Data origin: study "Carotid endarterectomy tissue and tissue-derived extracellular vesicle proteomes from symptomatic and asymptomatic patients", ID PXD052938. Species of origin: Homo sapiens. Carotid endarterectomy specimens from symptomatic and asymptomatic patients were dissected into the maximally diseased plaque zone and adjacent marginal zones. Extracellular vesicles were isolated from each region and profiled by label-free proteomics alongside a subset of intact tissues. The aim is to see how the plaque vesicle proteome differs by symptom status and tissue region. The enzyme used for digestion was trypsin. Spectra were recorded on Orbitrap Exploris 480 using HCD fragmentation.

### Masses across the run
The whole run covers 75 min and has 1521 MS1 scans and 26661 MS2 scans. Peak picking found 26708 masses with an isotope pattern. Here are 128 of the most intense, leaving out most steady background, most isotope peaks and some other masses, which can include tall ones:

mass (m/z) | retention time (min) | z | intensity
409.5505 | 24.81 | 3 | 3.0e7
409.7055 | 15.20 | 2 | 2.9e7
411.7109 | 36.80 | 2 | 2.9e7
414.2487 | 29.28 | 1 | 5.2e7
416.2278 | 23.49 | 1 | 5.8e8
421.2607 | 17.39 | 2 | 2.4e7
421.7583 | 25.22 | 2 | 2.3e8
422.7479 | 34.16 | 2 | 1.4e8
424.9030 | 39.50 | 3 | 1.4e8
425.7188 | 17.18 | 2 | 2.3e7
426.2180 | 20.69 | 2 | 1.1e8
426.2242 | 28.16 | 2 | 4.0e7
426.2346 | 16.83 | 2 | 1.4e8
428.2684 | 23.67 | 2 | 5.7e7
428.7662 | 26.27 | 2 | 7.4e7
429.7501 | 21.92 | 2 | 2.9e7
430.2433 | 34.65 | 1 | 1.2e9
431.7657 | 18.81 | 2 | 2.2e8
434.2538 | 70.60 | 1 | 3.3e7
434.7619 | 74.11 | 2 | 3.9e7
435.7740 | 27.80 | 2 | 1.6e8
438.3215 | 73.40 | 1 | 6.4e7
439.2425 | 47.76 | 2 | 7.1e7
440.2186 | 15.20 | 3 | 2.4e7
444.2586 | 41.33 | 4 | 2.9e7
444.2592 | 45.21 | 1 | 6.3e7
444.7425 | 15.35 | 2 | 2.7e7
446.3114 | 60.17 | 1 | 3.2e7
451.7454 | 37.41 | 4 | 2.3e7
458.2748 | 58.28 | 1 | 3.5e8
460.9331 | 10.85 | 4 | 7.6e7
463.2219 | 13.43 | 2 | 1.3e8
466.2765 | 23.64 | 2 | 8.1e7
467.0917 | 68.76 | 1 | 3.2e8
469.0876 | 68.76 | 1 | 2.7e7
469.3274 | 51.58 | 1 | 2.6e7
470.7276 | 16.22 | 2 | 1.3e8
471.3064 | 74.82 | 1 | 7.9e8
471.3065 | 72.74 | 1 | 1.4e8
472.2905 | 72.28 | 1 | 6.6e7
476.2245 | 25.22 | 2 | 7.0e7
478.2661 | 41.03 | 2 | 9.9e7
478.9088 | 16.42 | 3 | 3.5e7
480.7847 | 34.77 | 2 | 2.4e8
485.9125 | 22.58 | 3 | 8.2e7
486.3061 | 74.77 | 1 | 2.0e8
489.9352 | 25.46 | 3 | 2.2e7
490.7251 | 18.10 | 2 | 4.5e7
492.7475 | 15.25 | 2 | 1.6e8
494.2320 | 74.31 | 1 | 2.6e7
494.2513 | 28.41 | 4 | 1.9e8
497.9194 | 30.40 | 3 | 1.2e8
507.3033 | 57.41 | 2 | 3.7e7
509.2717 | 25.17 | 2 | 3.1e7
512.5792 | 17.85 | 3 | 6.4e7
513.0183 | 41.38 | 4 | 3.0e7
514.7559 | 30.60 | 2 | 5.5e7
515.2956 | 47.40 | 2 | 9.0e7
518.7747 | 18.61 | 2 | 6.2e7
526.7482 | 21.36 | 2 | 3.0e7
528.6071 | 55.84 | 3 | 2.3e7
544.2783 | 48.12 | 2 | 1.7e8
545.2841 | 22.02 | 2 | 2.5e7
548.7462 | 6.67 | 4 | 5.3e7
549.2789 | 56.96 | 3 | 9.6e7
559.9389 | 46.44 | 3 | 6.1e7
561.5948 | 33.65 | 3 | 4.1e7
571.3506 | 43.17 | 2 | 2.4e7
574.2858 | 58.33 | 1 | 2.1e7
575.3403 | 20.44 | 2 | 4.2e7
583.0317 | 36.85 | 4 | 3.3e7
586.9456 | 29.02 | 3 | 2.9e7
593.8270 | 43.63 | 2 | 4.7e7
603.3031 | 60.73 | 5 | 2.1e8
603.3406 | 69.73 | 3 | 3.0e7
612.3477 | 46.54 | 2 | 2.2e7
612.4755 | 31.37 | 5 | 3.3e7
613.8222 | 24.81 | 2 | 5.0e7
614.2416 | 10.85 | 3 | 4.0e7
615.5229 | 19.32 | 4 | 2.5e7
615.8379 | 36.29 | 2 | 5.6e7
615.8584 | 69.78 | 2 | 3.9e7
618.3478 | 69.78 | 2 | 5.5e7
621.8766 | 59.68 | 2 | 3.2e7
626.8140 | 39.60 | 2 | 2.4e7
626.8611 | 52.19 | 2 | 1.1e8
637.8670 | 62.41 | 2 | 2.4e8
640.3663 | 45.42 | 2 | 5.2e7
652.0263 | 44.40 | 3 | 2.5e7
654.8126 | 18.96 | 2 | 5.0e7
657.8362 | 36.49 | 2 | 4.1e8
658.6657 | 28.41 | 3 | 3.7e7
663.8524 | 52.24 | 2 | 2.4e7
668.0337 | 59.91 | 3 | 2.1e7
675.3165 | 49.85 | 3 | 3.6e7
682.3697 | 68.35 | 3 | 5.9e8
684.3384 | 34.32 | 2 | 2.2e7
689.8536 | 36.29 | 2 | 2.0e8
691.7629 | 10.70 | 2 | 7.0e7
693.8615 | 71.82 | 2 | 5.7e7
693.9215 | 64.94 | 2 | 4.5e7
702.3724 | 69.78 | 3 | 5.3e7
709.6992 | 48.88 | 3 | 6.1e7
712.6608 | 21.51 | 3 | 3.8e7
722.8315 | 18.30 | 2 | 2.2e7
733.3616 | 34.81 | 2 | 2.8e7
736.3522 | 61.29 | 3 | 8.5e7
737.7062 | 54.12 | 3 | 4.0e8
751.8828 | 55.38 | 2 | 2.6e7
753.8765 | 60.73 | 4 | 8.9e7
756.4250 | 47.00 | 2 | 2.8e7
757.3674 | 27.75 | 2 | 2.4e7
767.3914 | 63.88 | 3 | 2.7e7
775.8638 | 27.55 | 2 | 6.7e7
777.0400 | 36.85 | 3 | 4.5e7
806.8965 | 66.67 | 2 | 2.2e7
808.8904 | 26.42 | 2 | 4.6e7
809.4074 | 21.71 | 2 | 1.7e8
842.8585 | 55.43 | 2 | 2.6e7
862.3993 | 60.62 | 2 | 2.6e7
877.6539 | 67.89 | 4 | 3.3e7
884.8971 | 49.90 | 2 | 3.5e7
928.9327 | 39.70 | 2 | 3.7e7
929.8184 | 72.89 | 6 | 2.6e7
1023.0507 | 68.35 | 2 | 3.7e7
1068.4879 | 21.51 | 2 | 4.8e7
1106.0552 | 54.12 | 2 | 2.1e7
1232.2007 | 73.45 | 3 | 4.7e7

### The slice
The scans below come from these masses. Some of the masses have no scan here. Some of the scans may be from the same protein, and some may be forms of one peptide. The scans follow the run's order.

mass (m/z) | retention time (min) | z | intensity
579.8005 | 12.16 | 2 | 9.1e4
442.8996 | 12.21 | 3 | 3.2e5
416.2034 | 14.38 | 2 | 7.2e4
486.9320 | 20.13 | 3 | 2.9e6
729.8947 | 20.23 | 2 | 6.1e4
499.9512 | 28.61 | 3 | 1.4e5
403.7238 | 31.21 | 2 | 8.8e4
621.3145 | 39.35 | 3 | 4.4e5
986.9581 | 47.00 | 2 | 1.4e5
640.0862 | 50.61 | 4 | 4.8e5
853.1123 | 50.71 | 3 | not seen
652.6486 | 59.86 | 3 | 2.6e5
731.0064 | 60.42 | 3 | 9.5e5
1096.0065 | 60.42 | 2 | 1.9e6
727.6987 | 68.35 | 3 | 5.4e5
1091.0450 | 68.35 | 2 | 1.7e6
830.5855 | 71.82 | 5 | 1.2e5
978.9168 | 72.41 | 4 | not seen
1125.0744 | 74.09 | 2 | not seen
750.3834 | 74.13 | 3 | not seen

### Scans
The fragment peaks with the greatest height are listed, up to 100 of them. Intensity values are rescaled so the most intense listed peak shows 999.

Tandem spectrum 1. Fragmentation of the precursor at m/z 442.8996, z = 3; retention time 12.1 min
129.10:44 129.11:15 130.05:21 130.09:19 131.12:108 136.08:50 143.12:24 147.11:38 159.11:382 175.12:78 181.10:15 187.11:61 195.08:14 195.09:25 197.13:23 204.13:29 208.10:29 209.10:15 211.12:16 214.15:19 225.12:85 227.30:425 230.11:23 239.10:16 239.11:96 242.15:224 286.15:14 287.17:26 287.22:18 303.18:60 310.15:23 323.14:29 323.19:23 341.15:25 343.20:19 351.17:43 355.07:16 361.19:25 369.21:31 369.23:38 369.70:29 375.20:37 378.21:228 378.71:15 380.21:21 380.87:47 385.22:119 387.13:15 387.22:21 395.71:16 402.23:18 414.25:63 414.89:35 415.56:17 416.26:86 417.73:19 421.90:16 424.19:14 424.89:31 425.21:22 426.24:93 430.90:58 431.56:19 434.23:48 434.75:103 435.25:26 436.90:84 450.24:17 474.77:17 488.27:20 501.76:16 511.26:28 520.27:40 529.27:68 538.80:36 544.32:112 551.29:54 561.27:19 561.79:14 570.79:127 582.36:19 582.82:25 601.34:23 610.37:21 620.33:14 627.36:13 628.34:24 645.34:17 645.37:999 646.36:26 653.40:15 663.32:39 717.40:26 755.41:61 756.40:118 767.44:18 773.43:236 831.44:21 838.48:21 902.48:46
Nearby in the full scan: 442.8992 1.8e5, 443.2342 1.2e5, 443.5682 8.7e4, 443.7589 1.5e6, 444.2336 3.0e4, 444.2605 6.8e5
Explained peaks:
147.11	y1 +K
204.13	y2 +G
351.17	y3 +M[Oxidation]
450.24	y4 +V
646.36	y6 +LT[Dehydrated]
717.40	y7 +A
831.44	y8 +N
902.48	y9 +A
520.27	y10 2+ +H
570.79	y11 2+ +T
380.87	y11 3+
620.33	y12 2+ +V
187.11	b2 +SV
425.21	b4 +TH
129.10	y1-H2O
130.09	y1-NH3
287.17	y3-CH4SO
582.36	y6-CH4SO
653.40	y7-CH4SO
767.44	y8-CH4SO
838.48	y9-CH4SO
488.27	y10-CH4SO 2+
511.26	y10-H2O 2+
538.80	y11-CH4SO 2+
561.79	y11-H2O 2+
663.32	b7-H2O
159.11	a2
436.90	p-H2O 3+
What it could be:
* SVTHANALT[Dehydrated]VM[Oxidation]GK (0.25)

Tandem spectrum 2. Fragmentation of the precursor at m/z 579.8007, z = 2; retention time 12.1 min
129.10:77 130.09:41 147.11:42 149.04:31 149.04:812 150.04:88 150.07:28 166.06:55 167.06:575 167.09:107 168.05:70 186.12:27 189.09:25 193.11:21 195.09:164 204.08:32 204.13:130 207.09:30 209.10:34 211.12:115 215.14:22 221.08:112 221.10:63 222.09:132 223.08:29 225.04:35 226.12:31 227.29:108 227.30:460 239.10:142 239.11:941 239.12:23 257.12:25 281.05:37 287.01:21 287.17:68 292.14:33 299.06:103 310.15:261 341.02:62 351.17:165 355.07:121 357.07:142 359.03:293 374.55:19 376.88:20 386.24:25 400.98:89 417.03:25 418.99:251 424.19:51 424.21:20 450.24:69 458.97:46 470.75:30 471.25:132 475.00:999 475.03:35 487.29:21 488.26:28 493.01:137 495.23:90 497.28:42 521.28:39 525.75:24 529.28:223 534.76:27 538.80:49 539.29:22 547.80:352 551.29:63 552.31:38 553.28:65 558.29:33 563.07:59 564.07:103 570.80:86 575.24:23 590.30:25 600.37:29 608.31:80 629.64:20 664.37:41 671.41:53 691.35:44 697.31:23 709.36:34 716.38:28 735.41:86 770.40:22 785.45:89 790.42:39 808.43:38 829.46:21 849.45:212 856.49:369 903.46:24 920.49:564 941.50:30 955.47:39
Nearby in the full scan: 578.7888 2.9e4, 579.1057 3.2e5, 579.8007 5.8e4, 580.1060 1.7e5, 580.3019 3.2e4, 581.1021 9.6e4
Explained peaks:
147.11	y1 +K
204.13	y2 +G
351.17	y3 +M[Oxidation]
450.24	y4 +V
551.29	y5 +T
664.37	y6 +L
735.41	y7 +A
849.45	y8 +N
920.49	y9 +A
529.28	y10 2+ +H
239.11	b2 +TH
310.15	b3 +A
424.19	b4 +N
495.23	b5 +A
608.31	b6 +L
709.36	b7 +T
808.43	b8 +V
955.47	b9 +M[Oxidation]
129.10	y1-H2O
130.09	y1-NH3
186.12	y2-H2O
287.17	y3-CH4SO
386.24	y4-CH4SO
487.29	y5-CH4SO
600.37	y6-CH4SO
671.41	y7-CH4SO
785.45	y8-CH4SO
856.49	y9-CH4SO
903.46	y9-NH3
497.28	y10-CH4SO 2+
221.10	b2-H2O
292.14	b3-H2O
590.30	b6-H2O
691.35	b7-H2O
790.42	b8-H2O
211.12	a2
547.80	p-CH4SO 2+
570.80	p-H2O 2+
257.12	int ANA
What it could be:
* THANALTVM[Oxidation]GK (0.99)

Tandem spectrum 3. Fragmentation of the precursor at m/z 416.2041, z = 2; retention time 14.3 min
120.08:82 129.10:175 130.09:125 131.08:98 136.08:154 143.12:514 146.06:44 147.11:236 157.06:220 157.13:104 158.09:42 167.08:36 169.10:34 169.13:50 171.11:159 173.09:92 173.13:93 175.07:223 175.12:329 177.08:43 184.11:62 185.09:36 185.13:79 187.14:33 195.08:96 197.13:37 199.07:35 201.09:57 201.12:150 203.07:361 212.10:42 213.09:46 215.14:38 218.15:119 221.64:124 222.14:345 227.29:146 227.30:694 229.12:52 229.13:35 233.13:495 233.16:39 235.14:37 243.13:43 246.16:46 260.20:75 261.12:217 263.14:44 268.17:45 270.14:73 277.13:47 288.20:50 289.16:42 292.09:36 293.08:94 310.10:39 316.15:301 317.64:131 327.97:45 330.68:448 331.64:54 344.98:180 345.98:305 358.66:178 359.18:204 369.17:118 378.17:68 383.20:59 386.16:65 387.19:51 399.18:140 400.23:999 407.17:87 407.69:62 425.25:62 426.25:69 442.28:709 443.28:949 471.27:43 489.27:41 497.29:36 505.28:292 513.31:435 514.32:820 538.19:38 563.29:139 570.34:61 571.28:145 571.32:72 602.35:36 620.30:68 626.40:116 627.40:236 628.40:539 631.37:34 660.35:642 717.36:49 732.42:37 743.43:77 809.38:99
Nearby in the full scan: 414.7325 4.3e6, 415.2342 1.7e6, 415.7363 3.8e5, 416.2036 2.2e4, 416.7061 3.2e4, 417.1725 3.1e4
Explained peaks:
147.11	y1 +K
218.15	y2 +A
505.28	y4 +PW[Trp->Kynurenin]
620.30	y5 +D
717.36	y6 +P
359.18	y6 2+
212.10	b2 +NP
129.10	y1-H2O
130.09	y1-NH3
201.12	y2-NH3
195.08	b2-NH3
310.10	b3-NH3
184.11	a2
407.69	p-NH3 2+
What it could be:
* NPDPW[Trp->Kynurenin]AK (0.40)

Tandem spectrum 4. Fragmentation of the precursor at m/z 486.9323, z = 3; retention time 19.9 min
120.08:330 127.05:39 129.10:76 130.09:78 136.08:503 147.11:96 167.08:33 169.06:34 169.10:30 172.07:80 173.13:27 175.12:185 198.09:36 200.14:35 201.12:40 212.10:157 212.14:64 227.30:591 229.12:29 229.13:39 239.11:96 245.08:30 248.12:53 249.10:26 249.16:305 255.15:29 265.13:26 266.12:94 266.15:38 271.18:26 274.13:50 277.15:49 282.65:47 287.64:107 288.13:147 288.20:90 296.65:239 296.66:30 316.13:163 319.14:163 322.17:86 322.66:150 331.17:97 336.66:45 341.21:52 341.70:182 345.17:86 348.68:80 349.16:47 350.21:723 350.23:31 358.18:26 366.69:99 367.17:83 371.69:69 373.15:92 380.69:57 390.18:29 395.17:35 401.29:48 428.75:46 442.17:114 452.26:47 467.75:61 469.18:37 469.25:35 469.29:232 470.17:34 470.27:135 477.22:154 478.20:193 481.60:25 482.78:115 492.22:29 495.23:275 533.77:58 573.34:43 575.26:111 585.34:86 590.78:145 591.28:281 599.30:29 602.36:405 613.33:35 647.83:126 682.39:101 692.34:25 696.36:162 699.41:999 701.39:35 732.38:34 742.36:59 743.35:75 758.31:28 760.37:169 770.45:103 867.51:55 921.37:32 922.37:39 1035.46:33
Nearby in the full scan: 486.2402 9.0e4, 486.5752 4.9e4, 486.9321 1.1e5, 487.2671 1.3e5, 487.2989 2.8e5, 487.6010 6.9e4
Explained peaks:
175.12	y1 +R
288.20	y2 +I
401.29	y3 +L
602.36	y5 +NS
699.41	y6 +P
350.21	y6 2+
770.45	y7 +A
867.51	y8 +P
482.78	y9 2+ +P
367.17	b3 +QTH
495.23	b4 +Q
248.12	b4 2+
296.65	b5 2+ +P
345.17	b6 2+ +P
760.37	b7 +A
380.69	b7 2+
271.18	y2-NH3
585.34	y5-NH3
682.39	y6-NH3
341.21	y6-H2O 2+
341.70	y6-NH3 2+
212.10	b2-H2O
349.16	b3-H2O
477.22	b4-H2O
478.20	b4-NH3
239.11	b4-H2O 2+
575.26	b5-NH3
287.64	b5-H2O 2+
288.13	b5-NH3 2+
336.66	b6-NH3 2+
742.36	b7-H2O
743.35	b7-NH3
371.69	b7-H2O 2+
732.38	a7
169.10	int PA
173.13	int SL-CO
201.12	int SL
266.12	int HQ
266.15	int PPA
What it could be:
* QTHQPPAPNSLIR (0.99)

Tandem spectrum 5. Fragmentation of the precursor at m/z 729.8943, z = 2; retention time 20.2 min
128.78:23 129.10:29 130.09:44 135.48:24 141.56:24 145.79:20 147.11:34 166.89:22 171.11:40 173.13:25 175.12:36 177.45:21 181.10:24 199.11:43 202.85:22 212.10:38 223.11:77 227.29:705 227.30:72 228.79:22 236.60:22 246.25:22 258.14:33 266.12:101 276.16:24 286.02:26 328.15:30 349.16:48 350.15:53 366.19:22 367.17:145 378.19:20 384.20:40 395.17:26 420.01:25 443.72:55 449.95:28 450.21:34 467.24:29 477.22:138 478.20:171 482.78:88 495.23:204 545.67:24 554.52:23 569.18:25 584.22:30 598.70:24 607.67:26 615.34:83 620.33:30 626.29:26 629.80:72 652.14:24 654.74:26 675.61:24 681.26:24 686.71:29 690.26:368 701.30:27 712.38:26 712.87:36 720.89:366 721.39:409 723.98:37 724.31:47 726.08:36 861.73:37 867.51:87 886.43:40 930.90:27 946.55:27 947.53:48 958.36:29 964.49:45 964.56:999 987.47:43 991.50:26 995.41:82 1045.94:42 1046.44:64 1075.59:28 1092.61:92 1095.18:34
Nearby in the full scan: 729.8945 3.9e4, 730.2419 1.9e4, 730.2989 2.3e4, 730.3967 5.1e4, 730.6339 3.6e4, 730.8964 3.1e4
Same neutral mass as scan 4, in a different charge state and at about the same time. The peaks in common include scan 4's b3, b4, y1, y8 and y9 2+.
Explained peaks:
175.12	y1 +R
867.51	y8
964.56	y9 +P
482.78	y9 2+
1092.61	y10 +Q
615.34	y11 2+ +H
367.17	b3 +QTH
495.23	b4 +Q
946.55	y9-H2O
947.53	y9-NH3
1075.59	y10-NH3
212.10	b2-H2O
349.16	b3-H2O
350.15	b3-NH3
477.22	b4-H2O
478.20	b4-NH3
467.24	a4
720.89	p-H2O 2+
721.39	p-NH3 2+
266.12	int HQ
What it could be:
* QTHQPPAPNSLIR (0.90)

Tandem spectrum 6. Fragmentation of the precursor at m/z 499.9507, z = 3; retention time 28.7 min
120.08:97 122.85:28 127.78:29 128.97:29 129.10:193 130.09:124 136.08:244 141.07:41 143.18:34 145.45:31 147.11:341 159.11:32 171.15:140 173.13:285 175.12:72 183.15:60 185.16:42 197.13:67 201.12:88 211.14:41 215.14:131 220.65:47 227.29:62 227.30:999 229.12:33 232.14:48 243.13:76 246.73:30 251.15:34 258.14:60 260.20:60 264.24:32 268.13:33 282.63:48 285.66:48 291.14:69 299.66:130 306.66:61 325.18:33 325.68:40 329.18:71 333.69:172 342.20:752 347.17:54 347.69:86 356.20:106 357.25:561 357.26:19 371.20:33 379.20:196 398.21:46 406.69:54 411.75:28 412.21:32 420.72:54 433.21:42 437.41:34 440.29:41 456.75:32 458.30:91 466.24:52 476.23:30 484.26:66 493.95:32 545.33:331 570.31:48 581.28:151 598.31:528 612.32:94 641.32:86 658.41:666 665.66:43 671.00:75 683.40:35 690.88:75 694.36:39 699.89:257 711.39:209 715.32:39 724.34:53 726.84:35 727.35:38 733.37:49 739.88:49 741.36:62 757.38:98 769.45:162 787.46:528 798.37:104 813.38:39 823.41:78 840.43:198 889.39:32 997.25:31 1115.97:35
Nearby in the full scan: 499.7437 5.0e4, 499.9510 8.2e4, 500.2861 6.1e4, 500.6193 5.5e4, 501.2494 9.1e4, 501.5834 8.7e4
Explained peaks:
147.11	y1 +K
260.20	y2 +L
357.25	y3 +P
458.30	y4 +T
545.33	y5 +S
658.41	y6 +L
787.46	y7 +E
699.89	y12 2+
484.26	b4
598.31	b5 +N
299.66	b5 2+
711.39	b6 +L
356.20	b6 2+
840.43	b7 +E
420.72	b7 2+
129.10	y1-H2O
130.09	y1-NH3
440.29	y4-H2O
220.65	y4-H2O 2+
769.45	y7-H2O
690.88	y12-H2O 2+
581.28	b5-NH3
291.14	b5-NH3 2+
694.36	b6-NH3
347.69	b6-NH3 2+
823.41	b7-NH3
412.21	b7-NH3 2+
570.31	a5
683.40	a6
493.95	p-H2O 3+
173.13	int LS-CO
183.15	int PL-CO
201.12	int LS
211.14	int PL
215.14	int LE-CO
243.13	int LE
What it could be:
* VNRNNLELSTPLK (0.99)

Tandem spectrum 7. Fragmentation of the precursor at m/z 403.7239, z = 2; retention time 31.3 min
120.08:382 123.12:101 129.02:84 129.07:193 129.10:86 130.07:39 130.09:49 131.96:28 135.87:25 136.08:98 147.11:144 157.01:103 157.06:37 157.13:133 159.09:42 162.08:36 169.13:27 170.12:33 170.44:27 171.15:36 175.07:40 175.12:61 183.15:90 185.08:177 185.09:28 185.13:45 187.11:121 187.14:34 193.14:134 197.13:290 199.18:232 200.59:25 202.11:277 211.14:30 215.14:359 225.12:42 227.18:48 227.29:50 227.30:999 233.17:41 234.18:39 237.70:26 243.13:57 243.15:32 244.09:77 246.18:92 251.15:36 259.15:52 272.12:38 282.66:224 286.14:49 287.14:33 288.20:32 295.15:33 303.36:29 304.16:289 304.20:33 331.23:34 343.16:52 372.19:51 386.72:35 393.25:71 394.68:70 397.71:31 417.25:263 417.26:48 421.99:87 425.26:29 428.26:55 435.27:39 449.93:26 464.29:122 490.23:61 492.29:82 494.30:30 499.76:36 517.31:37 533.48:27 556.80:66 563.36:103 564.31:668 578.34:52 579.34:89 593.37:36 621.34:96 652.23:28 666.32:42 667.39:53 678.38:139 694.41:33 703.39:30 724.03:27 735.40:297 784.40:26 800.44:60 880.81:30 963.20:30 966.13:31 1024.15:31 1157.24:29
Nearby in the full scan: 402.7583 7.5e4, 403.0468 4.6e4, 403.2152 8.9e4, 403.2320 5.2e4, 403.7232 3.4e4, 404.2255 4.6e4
Explained peaks:
147.11	y1 +K
246.18	y2 +V
393.25	y3 +F
464.29	y4 +A
563.36	y5 +V
678.38	y6 +D
735.40	y7 +G
129.07	b2 +AG
244.09	b3 +D
343.16	b4 +V
129.10	y1-H2O
130.09	y1-NH3
120.08	Imm-F
What it could be:
* AGDVAFVK (0.99)

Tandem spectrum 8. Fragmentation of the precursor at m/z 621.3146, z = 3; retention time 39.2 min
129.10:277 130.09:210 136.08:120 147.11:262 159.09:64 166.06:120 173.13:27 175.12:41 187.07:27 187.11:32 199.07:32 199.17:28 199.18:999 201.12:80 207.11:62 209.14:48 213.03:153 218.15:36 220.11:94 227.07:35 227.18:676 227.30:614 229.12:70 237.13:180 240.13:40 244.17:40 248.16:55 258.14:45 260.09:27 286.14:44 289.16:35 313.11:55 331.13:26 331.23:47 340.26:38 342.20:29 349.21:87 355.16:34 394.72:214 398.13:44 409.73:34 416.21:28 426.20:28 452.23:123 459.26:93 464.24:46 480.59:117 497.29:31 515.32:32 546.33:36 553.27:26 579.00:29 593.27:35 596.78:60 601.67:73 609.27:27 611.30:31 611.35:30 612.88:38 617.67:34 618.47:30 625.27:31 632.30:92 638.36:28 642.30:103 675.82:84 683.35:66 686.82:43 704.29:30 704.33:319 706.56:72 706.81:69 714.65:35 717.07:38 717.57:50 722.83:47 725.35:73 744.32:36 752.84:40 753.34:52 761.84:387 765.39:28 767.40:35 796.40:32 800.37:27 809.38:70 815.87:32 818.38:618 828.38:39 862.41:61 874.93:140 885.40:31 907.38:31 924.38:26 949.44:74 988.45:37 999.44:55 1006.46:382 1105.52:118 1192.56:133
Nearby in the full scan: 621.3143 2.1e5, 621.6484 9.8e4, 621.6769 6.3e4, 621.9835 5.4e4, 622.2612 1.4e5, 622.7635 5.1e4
Explained peaks:
147.11	y1 +K
248.16	y2 +T
349.21	y3 +T
464.24	y4 +D
611.30	y5 +F
725.35	y6 +N
862.41	y7 +H
949.44	y8 +S
1006.46	y9 +G
1105.52	y10 +V
553.27	y10 2+
1192.56	y11 +S
596.78	y11 2+
632.30	y12 2+ +A
675.82	y13 2+ +S
704.33	y14 2+ +G
761.84	y15 2+ +D
818.38	y16 2+ +L
874.93	y17 2+ +L
227.18	b2 +IL
340.26	b3 +L
129.10	y1-H2O
130.09	y1-NH3
988.45	y9-H2O
752.84	y15-H2O 2+
809.38	y16-H2O 2+
199.18	a2
187.11	int SV
201.12	int LD-CO
229.12	int LD
240.13	int ASV-H2O
258.14	int ASV
260.09	int DGS
286.14	int LDG
331.13	int DGSA
342.20	int LLD
753.34	y15-H2O 2+ isotope
What it could be:
* ILLDGSASVGSHNFDTTK (0.99)

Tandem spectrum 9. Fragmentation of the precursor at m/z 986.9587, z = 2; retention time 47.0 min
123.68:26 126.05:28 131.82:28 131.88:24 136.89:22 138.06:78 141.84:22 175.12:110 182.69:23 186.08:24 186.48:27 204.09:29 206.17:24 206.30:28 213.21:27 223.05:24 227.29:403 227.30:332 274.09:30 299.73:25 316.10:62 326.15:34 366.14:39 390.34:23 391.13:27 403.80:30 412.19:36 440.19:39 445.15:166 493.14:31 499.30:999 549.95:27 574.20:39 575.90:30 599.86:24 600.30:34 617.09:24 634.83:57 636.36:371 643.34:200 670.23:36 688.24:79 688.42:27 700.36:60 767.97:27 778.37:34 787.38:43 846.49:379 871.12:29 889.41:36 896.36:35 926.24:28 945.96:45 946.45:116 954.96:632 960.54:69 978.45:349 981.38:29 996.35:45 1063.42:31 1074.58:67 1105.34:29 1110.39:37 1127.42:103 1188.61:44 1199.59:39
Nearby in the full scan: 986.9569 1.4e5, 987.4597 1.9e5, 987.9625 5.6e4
Explained peaks:
175.12	y1 +R
499.30	y4 +PNL
636.36	y5 +H
846.49	y7 +PI
960.54	y8 +N
1074.58	y9 +N
1188.61	y10 +N
643.34	y11 2+ +P
700.36	y12 2+ +N
445.15	b3 +[Gln->pyro-Glu]-QWM[Oxidation]
574.20	b4 +E
688.24	b5 +N
1127.42	b9
634.83	y11-NH3 2+
670.23	b5-H2O
996.35	b8-NH3
1063.42	b9-CH4SO
1110.39	b9-NH3
954.96	p-CH4SO 2+
978.45	p-NH3 2+
326.15	int NPN
391.13	int M[Oxidation]EN
440.19	int NPNN
What it could be:
* [Gln->pyro-Glu]-QWM[Oxidation]ENPNNNPIHPNLR (0.99)

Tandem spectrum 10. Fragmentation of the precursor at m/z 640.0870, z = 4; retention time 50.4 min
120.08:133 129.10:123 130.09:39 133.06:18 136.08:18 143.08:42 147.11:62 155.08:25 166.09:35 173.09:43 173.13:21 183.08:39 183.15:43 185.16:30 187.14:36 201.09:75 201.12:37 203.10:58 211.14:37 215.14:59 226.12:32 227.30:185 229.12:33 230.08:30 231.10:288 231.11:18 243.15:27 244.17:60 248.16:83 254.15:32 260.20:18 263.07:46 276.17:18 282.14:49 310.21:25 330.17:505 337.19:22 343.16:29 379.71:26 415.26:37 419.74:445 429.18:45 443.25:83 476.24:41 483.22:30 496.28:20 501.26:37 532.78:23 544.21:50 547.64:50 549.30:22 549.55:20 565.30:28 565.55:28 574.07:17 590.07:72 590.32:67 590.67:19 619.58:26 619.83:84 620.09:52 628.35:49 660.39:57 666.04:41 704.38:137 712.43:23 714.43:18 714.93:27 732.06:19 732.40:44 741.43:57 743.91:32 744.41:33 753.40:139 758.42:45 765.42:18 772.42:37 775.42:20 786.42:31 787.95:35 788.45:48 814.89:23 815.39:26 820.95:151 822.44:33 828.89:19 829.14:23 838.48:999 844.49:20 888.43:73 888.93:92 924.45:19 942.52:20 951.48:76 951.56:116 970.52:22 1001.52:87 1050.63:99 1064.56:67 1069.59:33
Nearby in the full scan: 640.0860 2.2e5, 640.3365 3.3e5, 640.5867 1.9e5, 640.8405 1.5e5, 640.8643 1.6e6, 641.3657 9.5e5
Explained peaks:
147.11	y1 +K
248.16	y2 +T
660.39	y6
775.42	y7 +N[Deamidated]
1001.52	y9 +PE
501.26	y9 2+
743.91	y13 2+
496.28	y13 3+
772.42	y14 2+ +G
820.95	y15 2+ +P
547.64	y15 3+
628.35	y17 3+ +NK
666.04	y18 3+ +I
704.38	y19 3+ +D
753.40	y20 3+ +M[Oxidation]
565.30	y20 4+
786.42	y21 3+ +V
590.07	y21 4+
201.09	b2 +EA
129.10	y1-H2O
130.09	y1-NH3
183.08	b2-H2O
282.14	b3-H2O
429.18	b4-H2O
544.21	b5-H2O
173.09	a2
343.16	int DIN
120.08	Imm-F
565.55	y20 4+ isotope
590.32	y21 4+ isotope
744.41	y13 2+ isotope
What it could be:
* EAVM[Oxidation]DINKPGPLFKPEN[Deamidated]GLLETK (0.98)

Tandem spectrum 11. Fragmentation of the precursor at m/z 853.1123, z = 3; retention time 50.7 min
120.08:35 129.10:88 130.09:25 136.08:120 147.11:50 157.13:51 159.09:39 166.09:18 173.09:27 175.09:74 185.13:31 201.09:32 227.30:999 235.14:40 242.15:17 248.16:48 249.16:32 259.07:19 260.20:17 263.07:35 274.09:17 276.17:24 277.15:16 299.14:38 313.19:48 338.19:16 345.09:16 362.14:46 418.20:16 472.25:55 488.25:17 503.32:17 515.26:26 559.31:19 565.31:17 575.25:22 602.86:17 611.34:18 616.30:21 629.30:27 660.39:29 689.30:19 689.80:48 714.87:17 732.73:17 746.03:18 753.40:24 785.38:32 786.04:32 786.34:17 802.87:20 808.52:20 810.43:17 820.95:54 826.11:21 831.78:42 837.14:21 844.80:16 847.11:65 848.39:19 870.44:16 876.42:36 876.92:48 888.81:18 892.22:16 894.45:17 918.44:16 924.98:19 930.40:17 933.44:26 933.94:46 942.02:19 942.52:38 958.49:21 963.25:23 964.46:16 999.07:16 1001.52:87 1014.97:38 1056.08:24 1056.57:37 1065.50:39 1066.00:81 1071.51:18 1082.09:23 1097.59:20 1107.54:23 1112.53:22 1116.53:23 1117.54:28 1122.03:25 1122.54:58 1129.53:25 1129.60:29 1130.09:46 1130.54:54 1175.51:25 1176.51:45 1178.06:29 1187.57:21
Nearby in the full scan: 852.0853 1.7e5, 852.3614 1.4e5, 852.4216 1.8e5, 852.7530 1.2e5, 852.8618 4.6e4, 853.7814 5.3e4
Same neutral mass as scan 10, at another charge and at about the same time. Shared peaks include that scan's b2, y1, y2, y6, y9, y15 2+ and y20 3+.
Explained peaks:
147.11	y1 +K
248.16	y2 +T
660.39	y6
1001.52	y9 +PEN[Deamidated]
565.31	y10 2+ +K
820.95	y15 2+
942.02	y17 2+ +NK
1056.08	y19 2+ +DI
753.40	y20 3+ +M[Oxidation]
201.09	b2 +EA
1071.51	b10
714.87	b13 2+ +PLF
129.10	y1-H2O
130.09	y1-NH3
173.09	a2
831.78	p-CH4SO 3+
847.11	p-H2O 3+
120.08	Imm-F
942.52	y17 2+ isotope
1056.57	y19 2+ isotope
What it could be:
* EAVM[Oxidation]DINKPGPLFKPEN[Deamidated]GLLETK (0.85)

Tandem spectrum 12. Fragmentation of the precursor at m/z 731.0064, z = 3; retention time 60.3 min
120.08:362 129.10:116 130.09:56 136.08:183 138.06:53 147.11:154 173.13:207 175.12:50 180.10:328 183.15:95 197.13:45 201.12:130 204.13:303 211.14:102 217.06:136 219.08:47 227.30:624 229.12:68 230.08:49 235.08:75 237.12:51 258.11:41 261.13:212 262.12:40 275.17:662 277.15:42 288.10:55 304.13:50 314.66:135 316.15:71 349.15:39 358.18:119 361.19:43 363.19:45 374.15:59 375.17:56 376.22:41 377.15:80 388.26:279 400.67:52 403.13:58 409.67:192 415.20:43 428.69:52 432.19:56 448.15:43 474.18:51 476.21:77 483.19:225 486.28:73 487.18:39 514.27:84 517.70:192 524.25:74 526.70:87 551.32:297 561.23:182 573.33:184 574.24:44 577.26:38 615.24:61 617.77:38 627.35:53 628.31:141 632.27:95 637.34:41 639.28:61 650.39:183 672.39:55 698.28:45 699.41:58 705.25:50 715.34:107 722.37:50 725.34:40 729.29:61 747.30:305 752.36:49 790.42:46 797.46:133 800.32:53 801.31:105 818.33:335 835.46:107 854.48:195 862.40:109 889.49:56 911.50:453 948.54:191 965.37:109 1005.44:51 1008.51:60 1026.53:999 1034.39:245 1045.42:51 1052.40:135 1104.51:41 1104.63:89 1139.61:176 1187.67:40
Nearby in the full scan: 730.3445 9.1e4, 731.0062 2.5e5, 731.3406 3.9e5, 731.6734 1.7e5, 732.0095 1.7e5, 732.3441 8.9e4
Explained peaks:
147.11	y1 +K
204.13	y2 +G
275.17	y3 +A
388.26	y4 +I
551.32	y5 +Y
650.39	y6 +V
797.46	y7 +F
854.48	y8 +G
911.50	y9 +G
1026.53	y10 +D
1139.61	y11 +L
261.13	b2 +IM[Oxidation]
375.17	b3 +N
432.19	b4 +G
561.23	b5 +E
632.27	b6 +A
747.30	b7 +D
818.33	b8 +A
965.37	b9 +M[Oxidation]
1052.40	b10 +S
129.10	y1-H2O
130.09	y1-NH3
1008.51	y10-H2O
197.13	b2-CH4SO
615.24	b6-NH3
729.29	b7-H2O
800.32	b8-H2O
801.31	b8-NH3
1034.39	b10-H2O
173.13	int SL-CO
201.12	int SL
217.06	int M[Oxidation]S-H2O
219.08	int AM[Oxidation]
229.12	int LD
230.08	int DGG
235.08	int M[Oxidation]S
258.11	int GEA
262.12	int GGF
277.15	int YI
316.15	int SLD
361.19	int GGFV
376.22	int VYI
377.15	int DGGF
448.15	int M[Oxidation]NGE
120.08	Imm-F
136.08	Imm-Y
What it could be:
* IM[Oxidation]NGEADAM[Oxidation]SLDGGFVYIAGK (0.99)

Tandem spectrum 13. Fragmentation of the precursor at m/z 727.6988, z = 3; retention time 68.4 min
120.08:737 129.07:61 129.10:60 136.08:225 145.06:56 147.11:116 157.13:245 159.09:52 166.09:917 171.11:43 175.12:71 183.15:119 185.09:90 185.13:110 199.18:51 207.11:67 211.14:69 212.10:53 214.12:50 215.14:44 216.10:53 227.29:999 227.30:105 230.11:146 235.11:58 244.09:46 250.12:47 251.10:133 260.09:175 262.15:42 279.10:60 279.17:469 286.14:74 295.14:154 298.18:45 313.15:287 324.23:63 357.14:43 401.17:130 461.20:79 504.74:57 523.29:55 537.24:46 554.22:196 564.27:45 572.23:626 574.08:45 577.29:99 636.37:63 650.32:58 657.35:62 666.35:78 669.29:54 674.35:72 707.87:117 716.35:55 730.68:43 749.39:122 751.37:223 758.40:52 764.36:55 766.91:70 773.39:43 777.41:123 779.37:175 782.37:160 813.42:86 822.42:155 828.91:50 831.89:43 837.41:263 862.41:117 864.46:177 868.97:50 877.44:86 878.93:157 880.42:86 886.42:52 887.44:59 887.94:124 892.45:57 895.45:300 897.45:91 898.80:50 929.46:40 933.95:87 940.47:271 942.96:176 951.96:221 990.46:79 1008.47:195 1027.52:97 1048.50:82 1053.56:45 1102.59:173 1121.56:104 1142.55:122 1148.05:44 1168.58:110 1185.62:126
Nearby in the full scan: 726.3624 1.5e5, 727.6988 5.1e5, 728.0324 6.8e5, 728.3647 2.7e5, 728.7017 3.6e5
Explained peaks:
166.09	y1 +F
279.17	y2 +L
145.06	b2 +SG
260.09	b3 +D
357.14	b4 +P
572.23	b6 +SQ
669.29	b7 +P
782.37	b8 +L
895.45	b9 +L
716.35	b14 2+
837.41	b16 2+ +LE
887.94	b17 2+ +T
951.96	b18 2+ +Q
554.22	b6-H2O
764.36	b8-H2O
877.44	b9-H2O
828.91	b16-NH3 2+
878.93	b17-H2O 2+
942.96	b18-H2O 2+
295.14	int PSQ-H2O
313.15	int PSQ
324.23	int PLL
523.29	int PSQPL
537.24	int PQHSS
636.37	int PSQPLL
650.32	int PQHSSL
120.08	Imm-F
What it could be:
* SGDPSQPLLPQHSSLETQLF (0.99)

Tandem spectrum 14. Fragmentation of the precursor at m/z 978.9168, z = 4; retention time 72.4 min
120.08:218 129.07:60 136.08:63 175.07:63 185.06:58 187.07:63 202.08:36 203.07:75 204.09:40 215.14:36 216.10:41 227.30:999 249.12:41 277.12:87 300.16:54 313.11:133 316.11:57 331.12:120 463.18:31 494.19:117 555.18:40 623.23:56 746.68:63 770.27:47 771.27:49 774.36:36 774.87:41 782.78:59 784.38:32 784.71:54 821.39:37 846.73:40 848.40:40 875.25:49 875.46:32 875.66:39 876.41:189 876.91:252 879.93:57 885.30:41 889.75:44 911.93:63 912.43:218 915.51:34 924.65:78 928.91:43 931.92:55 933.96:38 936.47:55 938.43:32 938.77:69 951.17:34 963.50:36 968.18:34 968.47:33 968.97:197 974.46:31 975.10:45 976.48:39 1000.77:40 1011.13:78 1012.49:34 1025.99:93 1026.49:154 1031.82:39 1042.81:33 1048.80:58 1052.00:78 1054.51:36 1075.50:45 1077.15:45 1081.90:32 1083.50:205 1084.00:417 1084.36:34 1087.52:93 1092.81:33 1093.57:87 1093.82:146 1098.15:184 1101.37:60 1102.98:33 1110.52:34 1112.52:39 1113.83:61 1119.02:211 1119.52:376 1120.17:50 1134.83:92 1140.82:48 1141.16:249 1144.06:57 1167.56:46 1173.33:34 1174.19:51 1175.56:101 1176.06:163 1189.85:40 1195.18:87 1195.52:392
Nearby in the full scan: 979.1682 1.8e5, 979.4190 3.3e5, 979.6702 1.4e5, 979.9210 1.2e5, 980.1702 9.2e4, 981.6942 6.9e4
Explained peaks:
1012.49	y8
774.36	y12 2+
876.41	y14 2+ +GF
911.93	y15 2+ +A
968.47	y16 2+ +L
1025.99	y17 2+ +D
1083.50	y18 2+ +D
1119.02	y19 2+ +A
1175.56	y20 2+ +L
203.07	b2 +DS
331.12	b3 +Q
494.19	b4 +Y
623.23	b5 +E
770.27	b6 +M[Oxidation]
885.30	b7 +D
1101.37	b9 +SE
879.93	y15-CH4SO 2+
936.47	y16-CH4SO 2+
1110.52	y19-NH3 2+
185.06	b2-H2O
313.11	b3-H2O
175.07	a2
300.16	int GEL
316.11	int EGE
463.18	int EFEG
555.18	int YEM[Oxidation]D
120.08	Imm-F
136.08	Imm-Y
774.87	y12 2+ isotope
876.91	y14 2+ isotope
1026.49	y17 2+ isotope
1084.00	y18 2+ isotope
1119.52	y19 2+ isotope
1176.06	y20 2+ isotope
What it could be:
* DSQYEM[Oxidation]DSEFEGELADDLAGFYRSEYM[Oxidation]EGNVRK (0.99)

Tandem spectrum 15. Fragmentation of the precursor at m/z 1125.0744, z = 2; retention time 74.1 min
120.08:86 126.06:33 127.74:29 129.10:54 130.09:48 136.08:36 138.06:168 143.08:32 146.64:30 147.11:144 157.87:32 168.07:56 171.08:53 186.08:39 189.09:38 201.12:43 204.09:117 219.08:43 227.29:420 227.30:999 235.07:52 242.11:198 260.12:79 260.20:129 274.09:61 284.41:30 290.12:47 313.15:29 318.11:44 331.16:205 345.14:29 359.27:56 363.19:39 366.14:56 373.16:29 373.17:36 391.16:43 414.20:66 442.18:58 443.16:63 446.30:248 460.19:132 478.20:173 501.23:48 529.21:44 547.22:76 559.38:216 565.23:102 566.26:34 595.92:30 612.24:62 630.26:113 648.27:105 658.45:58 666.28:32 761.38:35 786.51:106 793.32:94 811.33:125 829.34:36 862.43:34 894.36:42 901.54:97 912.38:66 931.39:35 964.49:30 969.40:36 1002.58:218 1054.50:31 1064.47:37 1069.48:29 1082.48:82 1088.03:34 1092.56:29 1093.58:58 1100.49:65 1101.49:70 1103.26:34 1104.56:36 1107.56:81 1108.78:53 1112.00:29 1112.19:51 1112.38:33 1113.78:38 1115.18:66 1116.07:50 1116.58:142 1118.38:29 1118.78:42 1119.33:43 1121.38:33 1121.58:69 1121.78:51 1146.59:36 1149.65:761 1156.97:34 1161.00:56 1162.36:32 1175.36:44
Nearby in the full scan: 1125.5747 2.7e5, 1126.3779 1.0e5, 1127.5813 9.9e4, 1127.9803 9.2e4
Explained peaks:
147.11	y1 +K
260.20	y2 +L
359.27	y3 +V
446.30	y4 +S
559.38	y5 +L
658.45	y6 +V
786.51	y7 +Q
901.54	y8 +D
1002.58	y9 +T
1149.65	y10 +F
189.09	b2 +ST
260.12	b3 +A
331.16	b4 +A
478.20	b5 +M[Oxidation]
565.23	b6 +S
666.28	b7 +T
829.34	b8 +Y
1100.49	b11 +TGI
129.10	y1-H2O
130.09	y1-NH3
171.08	b2-H2O
242.11	b3-H2O
313.15	b4-H2O
414.20	b5-CH4SO
460.19	b5-H2O
501.23	b6-CH4SO
547.22	b6-H2O
648.27	b7-H2O
811.33	b8-H2O
912.38	b9-H2O
969.40	b10-H2O
1082.48	b11-H2O
1116.07	p-H2O 2+
143.08	int AA
201.12	int LS
219.08	int AM[Oxidation]
235.07	int M[Oxidation]S
290.12	int AAM[Oxidation]
345.14	int TDQ
391.16	int TAAM[Oxidation]
120.08	Imm-F
136.08	Imm-Y
1101.49	b11 isotope
What it could be:
* STAAM[Oxidation]STYTGIFTDQVLSVLK (0.99)

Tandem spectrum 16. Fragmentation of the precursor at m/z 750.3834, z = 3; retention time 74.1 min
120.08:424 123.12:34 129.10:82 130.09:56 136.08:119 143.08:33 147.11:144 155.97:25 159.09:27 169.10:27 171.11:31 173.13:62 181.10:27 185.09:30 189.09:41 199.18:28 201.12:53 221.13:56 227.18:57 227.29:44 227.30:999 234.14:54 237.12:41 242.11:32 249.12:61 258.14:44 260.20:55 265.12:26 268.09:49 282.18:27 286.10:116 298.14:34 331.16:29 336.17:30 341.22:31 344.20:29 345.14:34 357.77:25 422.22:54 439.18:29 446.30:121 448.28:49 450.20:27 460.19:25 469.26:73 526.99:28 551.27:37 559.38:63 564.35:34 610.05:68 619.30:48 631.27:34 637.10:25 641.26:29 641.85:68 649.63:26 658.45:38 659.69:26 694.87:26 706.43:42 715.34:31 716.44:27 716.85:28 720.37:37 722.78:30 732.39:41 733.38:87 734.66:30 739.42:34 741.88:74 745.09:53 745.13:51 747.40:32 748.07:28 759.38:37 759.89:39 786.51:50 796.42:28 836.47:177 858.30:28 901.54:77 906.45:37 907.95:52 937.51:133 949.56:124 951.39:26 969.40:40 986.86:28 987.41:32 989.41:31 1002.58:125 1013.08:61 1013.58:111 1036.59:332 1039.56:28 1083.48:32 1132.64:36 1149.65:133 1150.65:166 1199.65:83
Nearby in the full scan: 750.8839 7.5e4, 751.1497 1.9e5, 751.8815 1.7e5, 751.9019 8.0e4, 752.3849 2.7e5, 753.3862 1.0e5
Same neutral mass as scan 15, in a different charge state and at about the same time. Shared peaks include that scan's y2, y4, y5, y6, y7, y8, y9 and y10.
Explained peaks:
147.11	y1 +K
260.20	y2 +L
446.30	y4 +SV
559.38	y5 +L
658.45	y6 +V
786.51	y7 +Q
901.54	y8 +D
1002.58	y9 +T
1149.65	y10 +F
189.09	b2 +ST
331.16	b4 +AA
987.41	b10
129.10	y1-H2O
130.09	y1-NH3
242.11	b3-H2O
460.19	b5-H2O
969.40	b10-H2O
341.22	int QVL
345.14	int TDQ
120.08	Imm-F
136.08	Imm-Y
1150.65	y10 isotope
What it could be:
* STAAM[Oxidation]STYTGIFTDQVLSVLK (0.99)

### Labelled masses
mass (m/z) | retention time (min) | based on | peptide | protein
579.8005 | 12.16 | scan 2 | THANALTVM[Oxidation]GK | SLC4A1
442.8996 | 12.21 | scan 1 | SVTHANALT[Dehydrated]VM[Oxidation]GK (only a guess) | SLC4A1, if the peptide is right
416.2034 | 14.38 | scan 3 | NPDPW[Trp->Kynurenin]AK (only a guess) | TF, if the peptide is right
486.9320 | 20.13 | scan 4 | QTHQPPAPNSLIR | C1QC
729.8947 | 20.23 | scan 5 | QTHQPPAPNSLIR | C1QC
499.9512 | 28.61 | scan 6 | VNRNNLELSTPLK | PROS1
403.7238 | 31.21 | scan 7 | AGDVAFVK | TF (or a close relative)
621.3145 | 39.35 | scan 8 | ILLDGSASVGSHNFDTTK | COL6A1
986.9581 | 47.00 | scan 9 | [Gln->pyro-Glu]-QWM[Oxidation]ENPNNNPIHPNLR | ANPEP
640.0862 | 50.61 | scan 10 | EAVM[Oxidation]DINKPGPLFKPEN[Deamidated]GLLETK | PROS1
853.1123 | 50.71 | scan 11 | EAVM[Oxidation]DINKPGPLFKPEN[Deamidated]GLLETK | PROS1
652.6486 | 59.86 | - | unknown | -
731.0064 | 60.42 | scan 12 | IM[Oxidation]NGEADAM[Oxidation]SLDGGFVYIAGK | TF
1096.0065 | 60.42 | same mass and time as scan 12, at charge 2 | IM[Oxidation]NGEADAM[Oxidation]SLDGGFVYIAGK | TF
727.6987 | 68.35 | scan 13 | SGDPSQPLLPQHSSLETQLF | SLC4A1
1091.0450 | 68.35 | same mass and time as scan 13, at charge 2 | SGDPSQPLLPQHSSLETQLF | SLC4A1
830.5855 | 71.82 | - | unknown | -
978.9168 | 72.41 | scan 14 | DSQYEM[Oxidation]DSEFEGELADDLAGFYRSEYM[Oxidation]EGNVRK | ANPEP
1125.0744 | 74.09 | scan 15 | STAAM[Oxidation]STYTGIFTDQVLSVLK | APOC2
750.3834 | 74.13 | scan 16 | STAAM[Oxidation]STYTGIFTDQVLSVLK | APOC2

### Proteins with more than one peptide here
- Scans 2 and 13: 2 peptides of Band 3 anion transport protein (SLC4A1, P02730). These scans cover residues 181-200 and 733-743 of its 911 residues. Scan 1 may belong here too.
- Scans 6, 10 and 11: 2 peptides of Vitamin K-dependent protein S (PROS1, P07225). These scans cover residues 402-424 and 579-591 of its 676 residues.
- Scans 7 and 12: 2 peptides of Serotransferrin (TF, P02787). These scans cover residues 218-225 and 400-420 of its 698 residues. 1 of the peptides could also come from a close relative. Scan 3 may belong here too.
- Scans 9 and 14: 2 peptides of Aminopeptidase N (ANPEP, P15144). These scans cover residues 173-205 and 778-793 of its 967 residues.